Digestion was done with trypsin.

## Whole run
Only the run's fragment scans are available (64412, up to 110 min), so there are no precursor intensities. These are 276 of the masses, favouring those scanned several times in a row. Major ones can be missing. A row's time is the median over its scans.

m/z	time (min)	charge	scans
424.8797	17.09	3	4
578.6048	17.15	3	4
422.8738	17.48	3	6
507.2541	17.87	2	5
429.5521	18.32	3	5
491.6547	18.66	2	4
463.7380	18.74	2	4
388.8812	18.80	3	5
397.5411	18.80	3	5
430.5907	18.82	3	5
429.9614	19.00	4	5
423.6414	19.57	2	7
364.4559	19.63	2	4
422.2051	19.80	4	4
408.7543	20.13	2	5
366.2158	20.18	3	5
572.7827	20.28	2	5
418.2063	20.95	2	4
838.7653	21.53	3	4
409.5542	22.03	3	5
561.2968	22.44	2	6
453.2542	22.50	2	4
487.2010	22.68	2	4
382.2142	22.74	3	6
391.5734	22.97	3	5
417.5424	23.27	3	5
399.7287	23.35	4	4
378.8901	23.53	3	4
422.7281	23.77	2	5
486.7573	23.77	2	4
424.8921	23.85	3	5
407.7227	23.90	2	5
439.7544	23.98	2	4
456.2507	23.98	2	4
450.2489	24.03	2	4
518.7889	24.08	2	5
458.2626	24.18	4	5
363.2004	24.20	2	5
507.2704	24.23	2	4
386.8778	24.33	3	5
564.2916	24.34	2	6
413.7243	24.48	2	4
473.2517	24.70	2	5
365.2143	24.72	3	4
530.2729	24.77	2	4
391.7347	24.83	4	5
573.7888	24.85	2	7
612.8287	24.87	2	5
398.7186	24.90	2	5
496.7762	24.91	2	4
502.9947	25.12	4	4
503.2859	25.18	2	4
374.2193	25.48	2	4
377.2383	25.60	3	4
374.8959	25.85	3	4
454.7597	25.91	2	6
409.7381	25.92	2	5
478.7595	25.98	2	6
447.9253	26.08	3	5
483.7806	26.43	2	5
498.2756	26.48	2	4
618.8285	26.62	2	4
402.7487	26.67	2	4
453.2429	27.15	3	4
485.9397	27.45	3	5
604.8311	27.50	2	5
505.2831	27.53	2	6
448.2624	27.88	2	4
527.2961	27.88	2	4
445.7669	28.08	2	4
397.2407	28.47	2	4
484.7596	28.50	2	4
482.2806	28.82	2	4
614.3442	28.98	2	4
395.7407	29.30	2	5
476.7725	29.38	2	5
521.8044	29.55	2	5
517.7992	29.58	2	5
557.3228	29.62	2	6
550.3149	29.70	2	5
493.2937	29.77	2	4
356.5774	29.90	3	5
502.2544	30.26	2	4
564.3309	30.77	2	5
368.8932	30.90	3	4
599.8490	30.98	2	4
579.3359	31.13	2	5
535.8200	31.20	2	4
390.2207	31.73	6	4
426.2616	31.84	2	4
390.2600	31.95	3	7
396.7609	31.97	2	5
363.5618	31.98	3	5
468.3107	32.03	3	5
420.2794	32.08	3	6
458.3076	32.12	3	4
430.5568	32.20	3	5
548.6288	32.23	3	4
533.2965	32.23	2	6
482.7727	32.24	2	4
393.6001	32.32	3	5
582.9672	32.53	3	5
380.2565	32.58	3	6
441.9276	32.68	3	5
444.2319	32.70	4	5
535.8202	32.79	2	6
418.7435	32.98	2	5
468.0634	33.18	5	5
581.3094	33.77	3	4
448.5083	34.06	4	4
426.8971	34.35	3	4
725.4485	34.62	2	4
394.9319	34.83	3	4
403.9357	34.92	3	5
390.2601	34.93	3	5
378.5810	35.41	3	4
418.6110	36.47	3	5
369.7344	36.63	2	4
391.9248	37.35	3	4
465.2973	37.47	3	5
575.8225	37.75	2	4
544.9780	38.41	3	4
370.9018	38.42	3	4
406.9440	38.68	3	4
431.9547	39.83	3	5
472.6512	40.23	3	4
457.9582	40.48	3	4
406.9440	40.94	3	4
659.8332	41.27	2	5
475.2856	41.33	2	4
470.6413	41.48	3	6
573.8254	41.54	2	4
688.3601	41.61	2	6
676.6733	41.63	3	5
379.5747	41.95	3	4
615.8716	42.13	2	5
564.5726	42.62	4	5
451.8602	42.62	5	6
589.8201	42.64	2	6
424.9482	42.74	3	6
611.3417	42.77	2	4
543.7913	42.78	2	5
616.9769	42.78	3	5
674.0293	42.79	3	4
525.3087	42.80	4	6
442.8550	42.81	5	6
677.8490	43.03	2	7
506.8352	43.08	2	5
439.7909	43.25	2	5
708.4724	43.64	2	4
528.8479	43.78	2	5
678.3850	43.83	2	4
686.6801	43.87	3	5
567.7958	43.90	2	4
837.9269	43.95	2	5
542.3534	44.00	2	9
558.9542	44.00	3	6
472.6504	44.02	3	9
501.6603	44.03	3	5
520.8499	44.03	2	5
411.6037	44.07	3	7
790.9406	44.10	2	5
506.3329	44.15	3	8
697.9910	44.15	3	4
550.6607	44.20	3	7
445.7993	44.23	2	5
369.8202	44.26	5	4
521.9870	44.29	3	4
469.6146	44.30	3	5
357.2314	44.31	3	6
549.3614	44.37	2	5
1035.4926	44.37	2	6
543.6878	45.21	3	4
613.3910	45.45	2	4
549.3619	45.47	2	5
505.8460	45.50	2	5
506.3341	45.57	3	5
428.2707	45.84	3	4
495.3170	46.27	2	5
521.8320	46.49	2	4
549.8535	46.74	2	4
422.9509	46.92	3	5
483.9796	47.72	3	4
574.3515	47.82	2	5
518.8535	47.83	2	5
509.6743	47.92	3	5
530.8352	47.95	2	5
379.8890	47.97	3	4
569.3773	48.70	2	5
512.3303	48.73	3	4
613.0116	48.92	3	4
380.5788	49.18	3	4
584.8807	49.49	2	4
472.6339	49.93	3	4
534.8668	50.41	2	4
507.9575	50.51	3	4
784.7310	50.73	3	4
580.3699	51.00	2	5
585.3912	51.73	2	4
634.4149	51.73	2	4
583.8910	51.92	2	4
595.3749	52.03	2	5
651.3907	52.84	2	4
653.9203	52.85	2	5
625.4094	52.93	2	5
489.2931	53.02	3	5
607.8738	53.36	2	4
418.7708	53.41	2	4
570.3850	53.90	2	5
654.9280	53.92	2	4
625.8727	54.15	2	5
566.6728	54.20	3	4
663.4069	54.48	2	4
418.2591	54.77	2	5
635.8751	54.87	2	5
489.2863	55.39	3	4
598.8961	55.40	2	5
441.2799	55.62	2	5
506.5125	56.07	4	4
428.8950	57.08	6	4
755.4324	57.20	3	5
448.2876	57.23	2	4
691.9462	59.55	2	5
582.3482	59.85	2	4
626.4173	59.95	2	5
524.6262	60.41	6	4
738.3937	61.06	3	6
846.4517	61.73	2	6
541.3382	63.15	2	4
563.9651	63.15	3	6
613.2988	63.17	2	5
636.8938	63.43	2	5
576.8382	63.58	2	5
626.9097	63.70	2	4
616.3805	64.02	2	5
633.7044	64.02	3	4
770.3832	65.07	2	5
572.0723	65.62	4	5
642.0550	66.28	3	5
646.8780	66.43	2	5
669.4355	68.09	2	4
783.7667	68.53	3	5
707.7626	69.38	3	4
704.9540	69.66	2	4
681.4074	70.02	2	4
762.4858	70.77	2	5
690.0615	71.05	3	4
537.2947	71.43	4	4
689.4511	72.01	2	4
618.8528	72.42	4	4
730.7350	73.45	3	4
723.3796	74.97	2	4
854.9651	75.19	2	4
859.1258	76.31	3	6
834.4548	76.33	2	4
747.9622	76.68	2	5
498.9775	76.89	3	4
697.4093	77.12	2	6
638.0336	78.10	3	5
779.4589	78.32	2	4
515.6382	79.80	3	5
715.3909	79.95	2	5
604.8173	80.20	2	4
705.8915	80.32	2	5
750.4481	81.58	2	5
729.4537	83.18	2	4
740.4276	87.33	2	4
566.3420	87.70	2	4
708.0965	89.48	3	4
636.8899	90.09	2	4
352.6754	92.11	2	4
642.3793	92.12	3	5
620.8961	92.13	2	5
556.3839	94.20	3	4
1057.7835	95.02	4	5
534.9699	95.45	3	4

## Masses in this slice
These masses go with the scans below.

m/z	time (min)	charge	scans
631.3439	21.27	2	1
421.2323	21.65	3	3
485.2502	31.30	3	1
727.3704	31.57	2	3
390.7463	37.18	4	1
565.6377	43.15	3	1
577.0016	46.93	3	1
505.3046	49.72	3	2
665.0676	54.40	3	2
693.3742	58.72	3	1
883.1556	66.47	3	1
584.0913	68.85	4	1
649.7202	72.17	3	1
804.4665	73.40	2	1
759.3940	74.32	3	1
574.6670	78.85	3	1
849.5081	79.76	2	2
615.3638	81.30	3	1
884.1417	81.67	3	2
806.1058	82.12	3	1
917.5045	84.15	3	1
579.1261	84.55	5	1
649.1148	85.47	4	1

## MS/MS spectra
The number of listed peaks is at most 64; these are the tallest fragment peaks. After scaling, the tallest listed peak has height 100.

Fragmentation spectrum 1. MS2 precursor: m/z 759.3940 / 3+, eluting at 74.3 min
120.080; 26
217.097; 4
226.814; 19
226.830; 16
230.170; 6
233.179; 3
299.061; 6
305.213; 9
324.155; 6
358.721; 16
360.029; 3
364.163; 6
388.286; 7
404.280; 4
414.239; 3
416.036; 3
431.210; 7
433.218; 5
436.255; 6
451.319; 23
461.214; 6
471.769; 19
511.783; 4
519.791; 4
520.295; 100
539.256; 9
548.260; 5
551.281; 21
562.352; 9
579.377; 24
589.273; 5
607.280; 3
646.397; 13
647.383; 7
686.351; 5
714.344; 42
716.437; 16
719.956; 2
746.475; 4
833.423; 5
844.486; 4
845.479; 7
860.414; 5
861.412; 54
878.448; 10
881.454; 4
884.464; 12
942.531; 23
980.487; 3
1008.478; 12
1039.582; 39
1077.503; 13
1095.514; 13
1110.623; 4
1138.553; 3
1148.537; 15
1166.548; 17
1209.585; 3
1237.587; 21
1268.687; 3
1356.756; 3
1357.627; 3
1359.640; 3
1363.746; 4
Proposed peptides:
- [TMTpro]-MDYFFSAAPPEHQK[TMTpro] 0.99
Assignments: 120.080 = imm F, 305.213 = whole tag, 324.155 = internal-PPE, 358.721 = y3^2, 364.163 = internal-PEH, 414.239 = y4-H2O^2, 436.255 = b1, 451.319 = y1, 461.214 = internal-PPEH, 471.769 = y5^2, 511.783 = y6-NH3^2, 520.295 = y6^2, 551.281 = b2, 562.352 = y2-NH3, 579.377 = y2, 589.273 = internal-PPEHQ, 686.351 = a3, 714.344 = b3, 716.437 = y3, 845.479 = y4, 861.412 = b4, 942.531 = y5, 980.487 = a5, 1008.478 = b5, 1039.582 = y6, 1077.503 = b6-H2O, 1095.514 = b6, 1110.623 = y7, 1138.553 = a7, 1148.537 = b7-H2O, 1166.548 = b7, 1209.585 = a8, 1237.587 = b8, 1268.687 = y9

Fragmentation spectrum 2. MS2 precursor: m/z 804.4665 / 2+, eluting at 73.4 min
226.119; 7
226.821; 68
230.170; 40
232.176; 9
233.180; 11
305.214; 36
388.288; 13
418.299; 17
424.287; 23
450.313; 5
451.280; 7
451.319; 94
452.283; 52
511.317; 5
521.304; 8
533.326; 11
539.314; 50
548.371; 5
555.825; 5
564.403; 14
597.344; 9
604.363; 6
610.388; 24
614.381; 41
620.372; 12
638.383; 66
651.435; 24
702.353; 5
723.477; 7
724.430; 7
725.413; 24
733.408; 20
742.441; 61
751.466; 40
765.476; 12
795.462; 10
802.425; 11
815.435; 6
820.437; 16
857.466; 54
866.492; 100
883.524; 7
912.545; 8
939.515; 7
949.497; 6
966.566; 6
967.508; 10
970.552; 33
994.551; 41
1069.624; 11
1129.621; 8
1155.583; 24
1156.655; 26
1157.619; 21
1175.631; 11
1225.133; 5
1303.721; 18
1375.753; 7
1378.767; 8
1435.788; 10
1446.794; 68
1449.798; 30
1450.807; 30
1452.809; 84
Proposed peptides:
- [TMTpro]-FSVIDQYK[TMTpro] 0.99
Assignments: 305.214 = whole tag, 424.287 = a1, 451.319 = y1, 452.283 = b1, 511.317 = a2, 521.304 = b2-H2O, 539.314 = b2, 610.388 = a3, 614.381 = y2, 620.372 = b3-H2O, 638.383 = b3, 723.477 = a4, 724.430 = y3-H2O, 725.413 = y3-NH3, 742.441 = y3, 751.466 = b4, 795.462 = p-H2O^2, 857.466 = y4, 866.492 = b5, 970.552 = y5, 994.551 = b6, 1069.624 = y6, 1129.621 = a7, 1156.655 = y7, 1157.619 = b7

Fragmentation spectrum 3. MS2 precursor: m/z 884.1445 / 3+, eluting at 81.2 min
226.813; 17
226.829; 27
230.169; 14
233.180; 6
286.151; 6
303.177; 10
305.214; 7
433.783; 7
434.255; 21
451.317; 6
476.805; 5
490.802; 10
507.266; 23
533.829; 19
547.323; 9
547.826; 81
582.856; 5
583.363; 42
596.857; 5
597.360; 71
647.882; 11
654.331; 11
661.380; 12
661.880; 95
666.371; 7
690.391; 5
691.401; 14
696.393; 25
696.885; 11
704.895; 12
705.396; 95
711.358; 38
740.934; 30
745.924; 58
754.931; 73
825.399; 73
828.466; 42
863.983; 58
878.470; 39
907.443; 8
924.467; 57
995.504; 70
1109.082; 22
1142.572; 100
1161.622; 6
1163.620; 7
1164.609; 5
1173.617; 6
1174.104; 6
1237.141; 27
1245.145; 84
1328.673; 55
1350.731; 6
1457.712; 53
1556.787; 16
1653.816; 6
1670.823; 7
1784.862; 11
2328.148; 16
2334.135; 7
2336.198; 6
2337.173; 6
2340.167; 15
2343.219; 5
Proposed peptides:
- [TMTpro]-EK[TMTpro]NNVESVFAVNGFGFAGR 0.99
Assignments: 286.151 = y3-NH3, 303.177 = y3, 305.214 = whole tag, 433.783 = b2^2, 434.255 = b1, 490.802 = b3^2, 507.266 = y5, 547.826 = b4^2, 597.360 = b5^2, 654.331 = y6, 661.880 = b6^2, 696.393 = b7-H2O^2, 696.885 = b7-NH3^2, 705.396 = b7^2, 711.358 = y7, 745.924 = b8-H2O^2, 754.931 = b8^2, 825.399 = y8, 828.466 = b9^2, 863.983 = b10^2, 878.470 = p-NH3^3, 907.443 = y9-NH3, 924.467 = y9, 995.504 = y10, 1109.082 = y18^2, 1142.572 = y11, 1328.673 = y13, 1457.712 = y14, 1556.787 = y15, 1670.823 = y16, 1784.862 = y17

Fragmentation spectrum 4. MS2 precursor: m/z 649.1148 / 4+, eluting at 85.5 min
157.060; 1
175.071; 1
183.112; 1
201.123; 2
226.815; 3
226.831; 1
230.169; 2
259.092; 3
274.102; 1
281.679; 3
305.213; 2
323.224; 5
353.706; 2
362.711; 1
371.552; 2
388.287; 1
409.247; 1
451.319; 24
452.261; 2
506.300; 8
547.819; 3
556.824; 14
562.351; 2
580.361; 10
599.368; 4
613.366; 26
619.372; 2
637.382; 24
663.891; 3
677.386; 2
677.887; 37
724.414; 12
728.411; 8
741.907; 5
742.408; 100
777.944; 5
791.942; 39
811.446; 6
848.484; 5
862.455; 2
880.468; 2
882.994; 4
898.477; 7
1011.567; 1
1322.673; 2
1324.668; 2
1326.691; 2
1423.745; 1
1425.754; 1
Proposed peptides: none found

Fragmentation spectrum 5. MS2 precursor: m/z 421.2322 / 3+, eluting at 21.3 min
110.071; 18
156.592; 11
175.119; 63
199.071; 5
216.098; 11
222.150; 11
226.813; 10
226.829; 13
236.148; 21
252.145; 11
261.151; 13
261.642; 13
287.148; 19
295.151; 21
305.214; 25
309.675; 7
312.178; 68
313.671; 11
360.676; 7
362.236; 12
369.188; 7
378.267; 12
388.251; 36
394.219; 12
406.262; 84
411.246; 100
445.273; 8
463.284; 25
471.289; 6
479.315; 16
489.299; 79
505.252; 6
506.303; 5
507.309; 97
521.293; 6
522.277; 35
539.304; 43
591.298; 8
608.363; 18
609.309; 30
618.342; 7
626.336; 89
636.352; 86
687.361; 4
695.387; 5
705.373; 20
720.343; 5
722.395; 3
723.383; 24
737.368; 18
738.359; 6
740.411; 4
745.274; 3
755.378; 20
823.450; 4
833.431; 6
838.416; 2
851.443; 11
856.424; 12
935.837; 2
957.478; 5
Proposed peptides:
- [TMTpro]-TTESQVHR 0.99
Assignments: 110.071 = imm H, 156.592 = y2^2, 175.119 = y1, 216.098 = internal-SQ, 261.642 = y4-NH3^2, 295.151 = y2-NH3, 305.214 = whole tag, 312.178 = y2, 313.671 = y5^2, 369.188 = y6-H2O^2, 378.267 = a1, 394.219 = y3-NH3, 406.262 = b1, 411.246 = y3, 479.315 = a2, 489.299 = b2-H2O, 507.309 = b2, 521.293 = y4-H2O, 522.277 = y4-NH3, 539.304 = y4, 608.363 = a3, 609.309 = y5-NH3, 618.342 = b3-H2O, 626.336 = y5, 636.352 = b3, 695.387 = a4, 705.373 = b4-H2O, 723.383 = b4, 737.368 = y6-H2O, 738.359 = y6-NH3, 755.378 = y6, 823.450 = a5, 833.431 = b5-H2O, 838.416 = y7-H2O, 851.443 = b5, 856.424 = y7

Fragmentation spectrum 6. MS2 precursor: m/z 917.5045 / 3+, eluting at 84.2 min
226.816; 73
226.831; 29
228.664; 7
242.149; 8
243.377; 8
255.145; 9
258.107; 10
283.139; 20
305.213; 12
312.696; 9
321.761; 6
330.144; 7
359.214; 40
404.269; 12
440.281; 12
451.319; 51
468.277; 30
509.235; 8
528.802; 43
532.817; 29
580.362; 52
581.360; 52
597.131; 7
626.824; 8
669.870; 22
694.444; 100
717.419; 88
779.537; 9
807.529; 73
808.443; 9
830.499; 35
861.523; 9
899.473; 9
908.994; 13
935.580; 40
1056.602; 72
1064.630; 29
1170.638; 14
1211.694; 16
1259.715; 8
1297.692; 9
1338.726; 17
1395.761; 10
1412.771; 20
Proposed peptides:
- [TMTpro]-YLLLQQ[Deamidated]FSNPANPEIHEK[TMTpro] 0.98
Assignments: 242.149 = internal-LQ, 258.107 = internal-QQ[Deamidated], 283.139 = internal-NPA, 305.213 = whole tag, 359.214 = y3^2, 440.281 = a1, 451.319 = y1, 468.277 = b1, 509.235 = internal-EIHE, 528.802 = y6^2, 580.362 = y2, 581.360 = b2, 669.870 = y9^2, 694.444 = b3, 717.419 = y3, 779.537 = a4, 807.529 = b4, 830.499 = y4, 935.580 = b5, 1056.602 = y6, 1064.630 = b6, 1170.638 = y7, 1211.694 = b7, 1338.726 = y9, 1412.771 = b9

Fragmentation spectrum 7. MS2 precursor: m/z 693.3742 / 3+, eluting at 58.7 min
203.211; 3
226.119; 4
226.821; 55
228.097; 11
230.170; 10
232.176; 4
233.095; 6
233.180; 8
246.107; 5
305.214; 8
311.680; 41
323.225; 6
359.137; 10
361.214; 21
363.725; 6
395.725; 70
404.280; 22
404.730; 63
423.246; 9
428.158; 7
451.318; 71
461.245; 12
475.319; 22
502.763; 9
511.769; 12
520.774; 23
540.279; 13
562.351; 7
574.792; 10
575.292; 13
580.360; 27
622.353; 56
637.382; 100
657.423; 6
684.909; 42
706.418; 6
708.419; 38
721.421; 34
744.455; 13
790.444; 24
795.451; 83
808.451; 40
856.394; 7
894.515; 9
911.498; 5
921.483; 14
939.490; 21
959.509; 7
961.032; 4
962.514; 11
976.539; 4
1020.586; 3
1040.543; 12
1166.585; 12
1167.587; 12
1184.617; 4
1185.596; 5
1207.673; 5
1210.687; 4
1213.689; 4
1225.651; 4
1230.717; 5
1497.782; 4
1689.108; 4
Proposed peptides:
- [TMTpro]-VAM[Oxidation]VSMTGSVSAGEK[TMTpro] 0.99
Assignments: 228.097 = internal-TGS-H2O, 233.095 = internal-MT, 246.107 = internal-TGS, 305.214 = whole tag, 404.280 = b1, 451.318 = y1, 475.319 = b2, 562.351 = y2-H2O, 580.360 = y2, 622.353 = b3, 637.382 = y3, 657.423 = b4-CH4SO, 708.419 = y4, 721.421 = b4, 744.455 = b5-CH4SO, 790.444 = b5-H2O, 795.451 = y5, 808.451 = b5, 894.515 = y6, 911.498 = a6, 921.483 = b6-H2O, 939.490 = b6, 976.539 = b7-CH4SO, 1040.543 = b7, 1166.585 = b9-H2O, 1167.587 = b9-H2O isotope

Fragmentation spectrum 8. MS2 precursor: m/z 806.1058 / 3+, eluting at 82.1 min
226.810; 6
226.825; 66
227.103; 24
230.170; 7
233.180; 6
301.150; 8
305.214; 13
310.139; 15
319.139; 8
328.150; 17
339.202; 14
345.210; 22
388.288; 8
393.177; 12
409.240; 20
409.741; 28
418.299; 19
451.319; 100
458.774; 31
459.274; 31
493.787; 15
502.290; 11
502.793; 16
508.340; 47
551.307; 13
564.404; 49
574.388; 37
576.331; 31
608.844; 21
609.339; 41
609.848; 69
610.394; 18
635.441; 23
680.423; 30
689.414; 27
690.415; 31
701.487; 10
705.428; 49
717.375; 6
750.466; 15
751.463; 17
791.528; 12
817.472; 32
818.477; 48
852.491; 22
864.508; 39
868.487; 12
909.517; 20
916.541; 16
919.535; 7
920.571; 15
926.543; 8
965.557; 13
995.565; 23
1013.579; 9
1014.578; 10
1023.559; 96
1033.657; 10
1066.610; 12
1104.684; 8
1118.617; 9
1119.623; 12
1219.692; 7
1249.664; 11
Proposed peptides:
- [TMTpro]-IGVMFGNPETTTGGN[Deamidated]ALK[TMTpro] 0.99
Assignments: 305.214 = whole tag, 310.139 = internal-PET-H2O, 319.139 = internal-FGN, 328.150 = internal-PET, 418.299 = b1, 451.319 = y1, 564.404 = y2, 574.388 = b3, 635.441 = y3, 705.428 = b4, 750.466 = y4, 852.491 = b5, 864.508 = y6, 909.517 = b6, 965.557 = y7, 995.565 = a7, 1023.559 = b7, 1066.610 = y8, 1249.664 = b9

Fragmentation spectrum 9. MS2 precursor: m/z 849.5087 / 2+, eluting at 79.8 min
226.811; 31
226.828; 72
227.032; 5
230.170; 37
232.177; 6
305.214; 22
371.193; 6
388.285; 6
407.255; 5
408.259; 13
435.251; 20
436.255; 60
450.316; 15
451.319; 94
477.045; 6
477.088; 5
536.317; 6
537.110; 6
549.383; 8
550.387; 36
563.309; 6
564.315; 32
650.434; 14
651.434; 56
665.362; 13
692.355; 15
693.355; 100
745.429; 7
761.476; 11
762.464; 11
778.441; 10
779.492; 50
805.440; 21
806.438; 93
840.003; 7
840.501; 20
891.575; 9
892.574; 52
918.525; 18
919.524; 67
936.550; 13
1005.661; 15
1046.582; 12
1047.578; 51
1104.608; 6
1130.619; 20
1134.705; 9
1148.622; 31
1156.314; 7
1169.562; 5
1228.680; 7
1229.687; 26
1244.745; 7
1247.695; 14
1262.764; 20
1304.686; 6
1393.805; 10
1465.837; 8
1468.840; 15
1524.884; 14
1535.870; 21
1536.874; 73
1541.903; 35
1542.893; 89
Proposed peptides:
- [TMTpro]-MQEILQTVK[TMTpro] 0.99
Assignments: 305.214 = whole tag, 371.193 = internal-QEI, 408.259 = a1, 436.255 = b1, 451.319 = y1, 536.317 = a2, 550.387 = y2, 564.315 = b2, 651.434 = y3, 665.362 = a3, 693.355 = b3, 761.476 = y4-H2O, 762.464 = y4-NH3, 778.441 = a4, 779.492 = y4, 806.438 = b4, 840.501 = p-H2O^2, 892.574 = y5, 919.524 = b5, 1005.661 = y6, 1047.578 = b6, 1130.619 = b7-H2O, 1134.705 = y7, 1148.622 = b7, 1229.687 = b8-H2O, 1244.745 = y8-H2O, 1247.695 = b8, 1262.764 = y8

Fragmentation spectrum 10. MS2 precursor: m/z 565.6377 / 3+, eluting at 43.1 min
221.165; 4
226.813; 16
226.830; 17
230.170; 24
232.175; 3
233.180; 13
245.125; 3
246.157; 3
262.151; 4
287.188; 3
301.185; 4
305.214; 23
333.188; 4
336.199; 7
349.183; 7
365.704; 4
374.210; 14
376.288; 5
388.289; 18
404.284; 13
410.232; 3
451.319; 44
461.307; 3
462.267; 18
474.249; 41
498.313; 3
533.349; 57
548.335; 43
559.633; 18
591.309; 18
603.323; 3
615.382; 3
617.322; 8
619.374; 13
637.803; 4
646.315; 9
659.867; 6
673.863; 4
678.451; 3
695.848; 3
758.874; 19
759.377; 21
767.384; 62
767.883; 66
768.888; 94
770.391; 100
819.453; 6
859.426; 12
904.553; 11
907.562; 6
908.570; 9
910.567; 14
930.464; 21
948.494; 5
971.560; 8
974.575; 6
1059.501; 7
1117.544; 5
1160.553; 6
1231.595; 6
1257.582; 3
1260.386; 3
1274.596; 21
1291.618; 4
Proposed peptides:
- [TMTpro]-VNTEAERELSSR 0.99
Assignments: 245.125 = y2-NH3, 262.151 = y2, 305.214 = whole tag, 349.183 = y3, 374.210 = y6^2, 376.288 = a1, 404.284 = b1, 462.267 = y4, 474.249 = y8^2, 559.633 = p-H2O^3, 591.309 = y5, 617.322 = b8^2, 619.374 = b3, 637.803 = y11-NH3^2, 646.315 = y11^2, 673.863 = b9^2, 819.453 = b5, 859.426 = y7-NH3, 930.464 = y8-NH3, 948.494 = b6, 1059.501 = y9-NH3, 1160.553 = y10-NH3, 1274.596 = y11-NH3, 1291.618 = y11

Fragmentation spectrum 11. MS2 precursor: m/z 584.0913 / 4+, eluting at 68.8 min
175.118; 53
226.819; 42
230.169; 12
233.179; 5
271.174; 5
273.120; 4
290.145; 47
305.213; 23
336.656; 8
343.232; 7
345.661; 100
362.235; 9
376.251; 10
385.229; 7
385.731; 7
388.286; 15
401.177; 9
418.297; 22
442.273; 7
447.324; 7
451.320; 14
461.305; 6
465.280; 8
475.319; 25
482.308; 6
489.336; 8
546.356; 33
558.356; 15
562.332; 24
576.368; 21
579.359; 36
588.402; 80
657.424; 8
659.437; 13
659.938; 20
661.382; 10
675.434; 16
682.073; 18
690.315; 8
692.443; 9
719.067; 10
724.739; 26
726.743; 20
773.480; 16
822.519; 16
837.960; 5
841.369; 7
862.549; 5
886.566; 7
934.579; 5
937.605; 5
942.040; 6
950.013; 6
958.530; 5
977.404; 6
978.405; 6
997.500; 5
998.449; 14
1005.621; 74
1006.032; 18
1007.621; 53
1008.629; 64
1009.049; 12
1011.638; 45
Proposed peptides:
- [TMTpro]-LQINLK[TMTpro]PLDERDDR 0.99
Assignments: 175.118 = y1, 273.120 = y2-NH3, 290.145 = y2, 305.213 = whole tag, 336.656 = y5-H2O^2, 345.661 = y5^2, 401.177 = internal-DER, 418.297 = b1, 546.356 = b2, 659.437 = b3, 659.938 = b6^2, 682.073 = b12^3, 690.315 = y5, 773.480 = b4, 822.519 = b9^2, 837.960 = y11^2, 886.566 = b5, 950.013 = y13-NH3^2, 958.530 = y13^2, 998.449 = y8-NH3

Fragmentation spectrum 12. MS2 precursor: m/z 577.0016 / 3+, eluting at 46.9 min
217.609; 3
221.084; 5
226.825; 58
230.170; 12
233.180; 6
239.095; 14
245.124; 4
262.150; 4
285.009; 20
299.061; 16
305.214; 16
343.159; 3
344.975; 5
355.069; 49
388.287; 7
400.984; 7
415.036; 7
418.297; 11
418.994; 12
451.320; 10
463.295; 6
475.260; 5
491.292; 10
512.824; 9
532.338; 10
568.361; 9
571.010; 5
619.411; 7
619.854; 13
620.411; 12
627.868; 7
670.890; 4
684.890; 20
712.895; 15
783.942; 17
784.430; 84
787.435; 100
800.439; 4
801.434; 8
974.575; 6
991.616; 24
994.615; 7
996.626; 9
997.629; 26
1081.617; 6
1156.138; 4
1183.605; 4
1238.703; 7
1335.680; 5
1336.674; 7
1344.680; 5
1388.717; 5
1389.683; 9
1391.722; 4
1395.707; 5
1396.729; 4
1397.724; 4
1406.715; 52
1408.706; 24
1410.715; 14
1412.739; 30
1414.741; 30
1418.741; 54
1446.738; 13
Proposed peptides:
- [TMTpro]-WTK[TMTpro]ETNVSR 0.90
Assignments: 245.124 = y2-NH3, 262.150 = y2, 305.214 = whole tag, 463.295 = a1, 475.260 = y4, 491.292 = b1, 512.824 = b3^2, 619.854 = y8^2, 627.868 = b5^2, 684.890 = b6^2, 1238.703 = y8

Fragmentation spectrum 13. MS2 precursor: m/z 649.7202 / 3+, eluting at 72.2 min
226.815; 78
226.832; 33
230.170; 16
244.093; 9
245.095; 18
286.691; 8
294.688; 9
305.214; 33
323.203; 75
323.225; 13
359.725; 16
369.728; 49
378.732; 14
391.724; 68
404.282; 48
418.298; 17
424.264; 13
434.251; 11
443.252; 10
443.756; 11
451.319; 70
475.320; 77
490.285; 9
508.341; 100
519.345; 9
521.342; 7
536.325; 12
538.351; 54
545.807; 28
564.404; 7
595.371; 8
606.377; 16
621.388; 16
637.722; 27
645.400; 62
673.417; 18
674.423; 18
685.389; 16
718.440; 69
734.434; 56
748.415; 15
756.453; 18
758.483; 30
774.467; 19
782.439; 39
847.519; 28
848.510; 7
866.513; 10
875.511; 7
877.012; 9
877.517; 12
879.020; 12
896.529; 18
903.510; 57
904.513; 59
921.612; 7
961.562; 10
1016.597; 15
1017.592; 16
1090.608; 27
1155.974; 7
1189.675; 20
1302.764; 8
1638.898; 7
Proposed peptides:
- [TMTpro]-LTSQLNEVIHGK[TMTpro] 0.99
Assignments: 305.214 = whole tag, 323.203 = y3^2, 418.298 = b1, 451.319 = y1, 508.341 = y2, 519.345 = b2, 606.377 = b3, 645.400 = y3, 734.434 = b4, 758.483 = y4, 847.519 = b5, 961.562 = b6, 1090.608 = b7, 1189.675 = b8, 1302.764 = b9
Another precursor seems to contribute: [TMTpro]-VAPTTELFPM[Oxidation]SK[TMTpro]/3 at m/z 649.04, with 475.320 = b2, 538.351 = y2, 673.417 = b4, 685.389 = y3, 774.467 = b5, 782.439 = y4, 903.510 = b6, 1016.597 = b7

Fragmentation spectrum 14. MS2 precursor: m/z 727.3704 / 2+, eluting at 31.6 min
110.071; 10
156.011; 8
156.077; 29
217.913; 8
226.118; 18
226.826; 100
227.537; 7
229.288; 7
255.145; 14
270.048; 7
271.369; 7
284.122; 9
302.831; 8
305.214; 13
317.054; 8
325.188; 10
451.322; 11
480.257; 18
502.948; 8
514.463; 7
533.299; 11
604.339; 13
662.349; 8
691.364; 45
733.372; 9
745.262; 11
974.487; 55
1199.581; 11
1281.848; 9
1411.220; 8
Proposed peptides:
- [TMTpro]-NNASPADPQVH 0.99
Assignments: 110.071 = imm H, 156.077 = y1, 226.118 = internal-PQ, 255.145 = y2, 284.122 = internal-PAD, 305.214 = whole tag, 325.188 = internal-PQV, 480.257 = y4, 533.299 = b2, 604.339 = b3, 691.364 = b4, 974.487 = b7, 1199.581 = b9

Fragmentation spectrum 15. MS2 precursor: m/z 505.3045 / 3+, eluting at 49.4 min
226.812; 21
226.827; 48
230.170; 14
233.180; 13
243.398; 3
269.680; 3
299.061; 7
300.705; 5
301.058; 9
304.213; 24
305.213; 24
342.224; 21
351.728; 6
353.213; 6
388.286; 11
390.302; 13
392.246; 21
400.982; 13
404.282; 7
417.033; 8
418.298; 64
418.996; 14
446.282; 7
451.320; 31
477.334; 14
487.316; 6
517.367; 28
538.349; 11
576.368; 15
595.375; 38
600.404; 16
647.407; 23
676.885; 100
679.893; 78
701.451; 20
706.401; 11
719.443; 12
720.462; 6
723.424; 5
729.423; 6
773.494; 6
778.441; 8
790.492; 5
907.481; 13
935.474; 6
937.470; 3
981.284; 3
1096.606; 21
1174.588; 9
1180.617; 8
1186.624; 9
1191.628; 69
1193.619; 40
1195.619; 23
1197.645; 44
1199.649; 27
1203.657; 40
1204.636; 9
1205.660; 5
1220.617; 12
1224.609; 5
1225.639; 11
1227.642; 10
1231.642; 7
Proposed peptides:
- [TMTpro]-ISAAMEK[TMTpro]R 0.95
Assignments: 304.213 = y2^2, 305.213 = whole tag, 390.302 = a1, 418.298 = b1, 477.334 = a2, 487.316 = b2-H2O, 576.368 = b3, 647.407 = b4, 719.443 = y3-NH3, 778.441 = b5, 907.481 = b6, 1096.606 = y7

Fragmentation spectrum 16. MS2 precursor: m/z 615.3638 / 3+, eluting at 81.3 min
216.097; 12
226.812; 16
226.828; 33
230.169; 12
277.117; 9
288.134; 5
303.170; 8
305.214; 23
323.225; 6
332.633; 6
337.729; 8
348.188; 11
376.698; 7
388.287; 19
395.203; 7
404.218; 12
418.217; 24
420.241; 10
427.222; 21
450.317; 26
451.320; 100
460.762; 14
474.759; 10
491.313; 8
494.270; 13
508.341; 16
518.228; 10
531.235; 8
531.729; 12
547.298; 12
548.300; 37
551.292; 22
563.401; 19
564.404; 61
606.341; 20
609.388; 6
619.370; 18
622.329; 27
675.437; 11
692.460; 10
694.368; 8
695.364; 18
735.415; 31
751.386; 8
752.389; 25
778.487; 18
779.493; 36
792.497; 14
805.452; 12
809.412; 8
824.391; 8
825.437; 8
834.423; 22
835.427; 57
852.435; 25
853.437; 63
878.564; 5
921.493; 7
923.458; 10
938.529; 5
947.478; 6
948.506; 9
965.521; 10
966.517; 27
Proposed peptides:
- [TMTpro]-DQFGTLVSQLK[TMTpro] 0.99
Assignments: 216.097 = internal-SQ, 305.214 = whole tag, 420.241 = b1, 451.320 = y1, 548.300 = b2, 564.404 = y2, 675.437 = y3-NH3, 692.460 = y3, 695.364 = b3, 752.389 = b4, 779.493 = y4, 825.437 = a5, 835.427 = b5-H2O, 853.437 = b5, 878.564 = y5, 938.529 = a6, 948.506 = b6-H2O, 966.517 = b6

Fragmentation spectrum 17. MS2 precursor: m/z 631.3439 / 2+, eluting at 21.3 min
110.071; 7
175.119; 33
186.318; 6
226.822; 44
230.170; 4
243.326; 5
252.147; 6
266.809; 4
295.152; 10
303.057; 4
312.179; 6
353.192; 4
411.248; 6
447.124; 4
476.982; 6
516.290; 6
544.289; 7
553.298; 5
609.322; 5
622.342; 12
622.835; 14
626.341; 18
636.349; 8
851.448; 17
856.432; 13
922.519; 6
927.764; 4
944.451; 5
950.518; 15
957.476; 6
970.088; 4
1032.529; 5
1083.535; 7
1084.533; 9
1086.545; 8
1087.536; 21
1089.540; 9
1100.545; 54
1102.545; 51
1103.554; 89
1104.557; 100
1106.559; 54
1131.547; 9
The same neutral mass as scan 5, in a different charge state and at about the same time. The peaks in common include that scan's b3, b5, y1, y2, y3, y5 and y7.
Proposed peptides:
- [TMTpro]-TTESQVHR 0.98
Assignments: 110.071 = imm H, 175.119 = y1, 295.152 = y2-NH3, 312.179 = y2, 411.248 = y3, 544.289 = b7^2, 609.322 = y5-NH3, 622.342 = p-H2O^2, 622.835 = p-NH3^2, 626.341 = y5, 636.349 = b3, 851.448 = b5, 856.432 = y7, 922.519 = a6, 950.518 = b6

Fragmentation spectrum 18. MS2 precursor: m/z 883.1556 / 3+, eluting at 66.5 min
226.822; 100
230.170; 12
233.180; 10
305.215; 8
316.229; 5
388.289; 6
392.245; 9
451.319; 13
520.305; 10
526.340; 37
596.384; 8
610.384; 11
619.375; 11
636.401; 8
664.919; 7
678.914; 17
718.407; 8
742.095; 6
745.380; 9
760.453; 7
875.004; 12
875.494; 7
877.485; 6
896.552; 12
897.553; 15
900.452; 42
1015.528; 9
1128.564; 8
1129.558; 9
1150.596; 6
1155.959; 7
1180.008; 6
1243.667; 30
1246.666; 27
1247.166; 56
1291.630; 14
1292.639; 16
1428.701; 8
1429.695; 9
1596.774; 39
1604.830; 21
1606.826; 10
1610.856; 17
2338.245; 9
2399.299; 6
Proposed peptides:
- [TMTpro]-SQVK[TMTpro]PAHYLDQSLFYSR 0.99
Assignments: 305.215 = whole tag, 392.245 = b1, 520.305 = b2, 526.340 = b4^2, 610.384 = b6^2, 619.375 = b3, 678.914 = b7^2, 900.452 = y7, 1128.564 = y9, 1129.558 = y9 isotope, 1291.630 = y10, 1292.639 = y10 isotope, 1596.774 = y13

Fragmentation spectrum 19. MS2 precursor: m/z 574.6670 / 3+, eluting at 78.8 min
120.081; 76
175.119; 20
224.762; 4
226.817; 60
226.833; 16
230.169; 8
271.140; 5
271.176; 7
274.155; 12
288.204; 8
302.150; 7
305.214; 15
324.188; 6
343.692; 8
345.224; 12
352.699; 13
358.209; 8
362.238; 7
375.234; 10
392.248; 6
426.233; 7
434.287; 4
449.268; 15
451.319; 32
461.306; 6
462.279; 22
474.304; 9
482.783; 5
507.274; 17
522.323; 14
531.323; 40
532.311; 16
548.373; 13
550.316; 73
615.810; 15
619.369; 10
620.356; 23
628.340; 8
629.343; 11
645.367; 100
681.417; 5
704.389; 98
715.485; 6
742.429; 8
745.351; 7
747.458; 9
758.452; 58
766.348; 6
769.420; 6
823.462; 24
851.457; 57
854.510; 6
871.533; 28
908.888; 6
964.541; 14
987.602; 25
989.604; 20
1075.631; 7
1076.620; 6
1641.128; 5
Proposed peptides:
- [TMTpro]-SGTPGFLINGVSLR 0.99
Assignments: 120.081 = imm F, 175.119 = y1, 271.140 = internal-NGV, 271.176 = y2-NH3, 288.204 = y2, 302.150 = internal-PGF, 305.214 = whole tag, 358.209 = y3-NH3, 375.234 = y3, 392.248 = b1, 449.268 = b2, 474.304 = y4, 522.323 = a3, 531.323 = y5, 532.311 = b3-H2O, 550.316 = b3, 628.340 = y6-NH3, 645.367 = y6, 704.389 = b5, 758.452 = y7, 823.462 = a6, 851.457 = b6, 854.510 = y8-NH3, 871.533 = y8, 964.541 = b7, 1075.631 = y10

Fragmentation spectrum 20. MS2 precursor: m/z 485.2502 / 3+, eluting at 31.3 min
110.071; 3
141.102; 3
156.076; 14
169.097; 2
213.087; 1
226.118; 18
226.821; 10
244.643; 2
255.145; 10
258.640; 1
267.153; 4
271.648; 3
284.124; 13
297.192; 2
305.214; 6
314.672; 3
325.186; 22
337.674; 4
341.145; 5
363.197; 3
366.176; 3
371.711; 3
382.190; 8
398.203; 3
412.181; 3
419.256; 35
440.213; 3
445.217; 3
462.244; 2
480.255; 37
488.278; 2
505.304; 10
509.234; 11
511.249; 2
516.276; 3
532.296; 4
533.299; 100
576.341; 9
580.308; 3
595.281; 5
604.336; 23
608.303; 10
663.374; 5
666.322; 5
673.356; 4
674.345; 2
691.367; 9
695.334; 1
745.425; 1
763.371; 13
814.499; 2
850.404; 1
The same neutral mass as scan 14, at another charge and at about the same time. The peaks in common include that scan's b2, b3, b4, y1, y2 and y4.
Proposed peptides:
- [TMTpro]-NNASPADPQVH 0.99
Assignments: 110.071 = imm H, 141.102 = internal-PA-CO, 156.076 = y1, 169.097 = internal-PA, 213.087 = internal-DP, 226.118 = internal-PQ, 255.145 = y2, 284.124 = internal-PAD, 305.214 = whole tag, 325.186 = internal-PQV, 341.145 = internal-DPQ, 366.176 = y3-NH3, 382.190 = y7^2, 412.181 = internal-ADPQ, 419.256 = b1, 440.213 = internal-DPQV, 462.244 = y4-H2O, 480.255 = y4, 505.304 = a2, 509.234 = internal-PADPQ, 516.276 = b2-NH3, 533.299 = b2, 576.341 = a3, 595.281 = y5, 604.336 = b3, 608.303 = internal-PADPQV, 663.374 = a4, 666.322 = y6, 673.356 = b4-H2O, 674.345 = b4-NH3, 691.367 = b4, 763.371 = y7, 850.404 = y8

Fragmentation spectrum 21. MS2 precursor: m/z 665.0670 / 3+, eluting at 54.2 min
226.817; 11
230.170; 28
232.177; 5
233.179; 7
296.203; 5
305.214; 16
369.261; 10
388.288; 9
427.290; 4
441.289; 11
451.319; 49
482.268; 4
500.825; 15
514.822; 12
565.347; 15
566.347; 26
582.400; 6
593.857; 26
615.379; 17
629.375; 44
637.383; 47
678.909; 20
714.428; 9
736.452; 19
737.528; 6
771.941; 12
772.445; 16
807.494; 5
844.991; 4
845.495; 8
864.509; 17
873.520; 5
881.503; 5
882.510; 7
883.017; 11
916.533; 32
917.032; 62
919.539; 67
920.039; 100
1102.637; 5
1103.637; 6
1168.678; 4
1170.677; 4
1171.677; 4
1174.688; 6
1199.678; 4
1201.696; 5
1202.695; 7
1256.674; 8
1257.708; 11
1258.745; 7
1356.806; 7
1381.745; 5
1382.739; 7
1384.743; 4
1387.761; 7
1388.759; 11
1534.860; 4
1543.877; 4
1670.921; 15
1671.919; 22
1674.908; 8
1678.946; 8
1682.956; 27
Proposed peptides:
- [TMTpro]-K[TMTpro]GSFTGAVADK[TMTpro] 0.99
Assignments: 305.214 = whole tag, 369.261 = b1^2, 441.289 = b3^2, 451.319 = y1, 514.822 = b4^2, 565.347 = b5^2, 566.347 = y2, 593.857 = b6^2, 629.375 = b7^2, 637.383 = y3, 678.909 = b8^2, 714.428 = b9^2, 736.452 = y4, 771.941 = b10^2, 772.445 = b10^2 isotope, 807.494 = y5, 864.509 = y6, 1256.674 = y10, 1356.806 = b8

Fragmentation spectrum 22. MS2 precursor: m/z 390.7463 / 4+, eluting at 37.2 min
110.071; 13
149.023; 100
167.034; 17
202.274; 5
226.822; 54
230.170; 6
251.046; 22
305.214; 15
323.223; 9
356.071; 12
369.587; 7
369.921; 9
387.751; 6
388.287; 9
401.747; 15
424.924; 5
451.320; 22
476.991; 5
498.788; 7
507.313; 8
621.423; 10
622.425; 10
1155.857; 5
Proposed peptides: no confident match

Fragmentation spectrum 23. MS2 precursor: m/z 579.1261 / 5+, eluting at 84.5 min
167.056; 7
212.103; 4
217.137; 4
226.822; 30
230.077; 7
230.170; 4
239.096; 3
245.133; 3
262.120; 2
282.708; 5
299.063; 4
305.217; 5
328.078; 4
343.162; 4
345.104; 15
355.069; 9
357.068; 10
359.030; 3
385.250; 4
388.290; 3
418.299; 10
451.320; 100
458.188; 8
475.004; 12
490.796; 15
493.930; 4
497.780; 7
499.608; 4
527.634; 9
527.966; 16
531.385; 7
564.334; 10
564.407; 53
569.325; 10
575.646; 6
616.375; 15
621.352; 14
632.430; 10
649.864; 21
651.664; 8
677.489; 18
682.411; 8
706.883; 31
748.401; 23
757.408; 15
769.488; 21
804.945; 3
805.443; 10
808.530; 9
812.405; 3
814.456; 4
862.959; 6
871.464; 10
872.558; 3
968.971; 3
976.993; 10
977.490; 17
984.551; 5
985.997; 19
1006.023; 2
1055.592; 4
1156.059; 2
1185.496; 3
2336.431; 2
Proposed peptides:
- [TMTpro]-IITHPNFNGNTLDNDIMLIK[TMTpro] 0.99
Assignments: 212.103 = internal-PN, 217.137 = internal-IM-CO, 230.077 = internal-DN, 245.133 = internal-IM, 262.120 = internal-NF, 282.708 = y2^2, 305.217 = whole tag, 343.162 = internal-LDN, 345.104 = internal-DND, 385.250 = b4^2, 418.299 = b1, 451.320 = y1, 458.188 = internal-LDND, 490.796 = b6^2, 531.385 = b2, 564.334 = b7^2, 564.407 = y2, 621.352 = b8^2, 632.430 = b3, 649.864 = b9^2, 677.489 = y3, 706.883 = b10^2, 748.401 = b11-H2O^2, 757.408 = b11^2, 769.488 = b4, 804.945 = b12-H2O^2, 805.443 = b12-NH3^2, 808.530 = y4, 862.959 = b13-NH3^2, 871.464 = b13^2, 976.993 = b15-H2O^2, 977.490 = b15-NH3^2, 985.997 = b15^2

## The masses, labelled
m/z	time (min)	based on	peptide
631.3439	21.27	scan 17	[TMTpro]-TTESQVHR
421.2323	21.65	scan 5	[TMTpro]-TTESQVHR
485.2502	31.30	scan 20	[TMTpro]-NNASPADPQVH
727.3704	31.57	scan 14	[TMTpro]-NNASPADPQVH
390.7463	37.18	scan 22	not assigned
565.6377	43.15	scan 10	[TMTpro]-VNTEAERELSSR
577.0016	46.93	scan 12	[TMTpro]-WTK[TMTpro]ETNVSR
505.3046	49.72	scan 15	[TMTpro]-ISAAMEK[TMTpro]R
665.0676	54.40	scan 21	[TMTpro]-K[TMTpro]GSFTGAVADK[TMTpro]
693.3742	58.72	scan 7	[TMTpro]-VAM[Oxidation]VSMTGSVSAGEK[TMTpro]
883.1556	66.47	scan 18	[TMTpro]-SQVK[TMTpro]PAHYLDQSLFYSR
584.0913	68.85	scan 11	[TMTpro]-LQINLK[TMTpro]PLDERDDR
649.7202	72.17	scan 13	[TMTpro]-LTSQLNEVIHGK[TMTpro]
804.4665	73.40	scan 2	[TMTpro]-FSVIDQYK[TMTpro]
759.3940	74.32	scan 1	[TMTpro]-MDYFFSAAPPEHQK[TMTpro]
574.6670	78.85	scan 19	[TMTpro]-SGTPGFLINGVSLR
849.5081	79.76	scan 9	[TMTpro]-MQEILQTVK[TMTpro]
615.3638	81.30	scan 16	[TMTpro]-DQFGTLVSQLK[TMTpro]
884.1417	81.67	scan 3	[TMTpro]-EK[TMTpro]NNVESVFAVNGFGFAGR
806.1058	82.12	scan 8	[TMTpro]-IGVMFGNPETTTGGN[Deamidated]ALK[TMTpro]
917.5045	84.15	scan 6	[TMTpro]-YLLLQQ[Deamidated]FSNPANPEIHEK[TMTpro]
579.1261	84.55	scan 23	[TMTpro]-IITHPNFNGNTLDNDIMLIK[TMTpro]
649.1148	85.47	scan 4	not assigned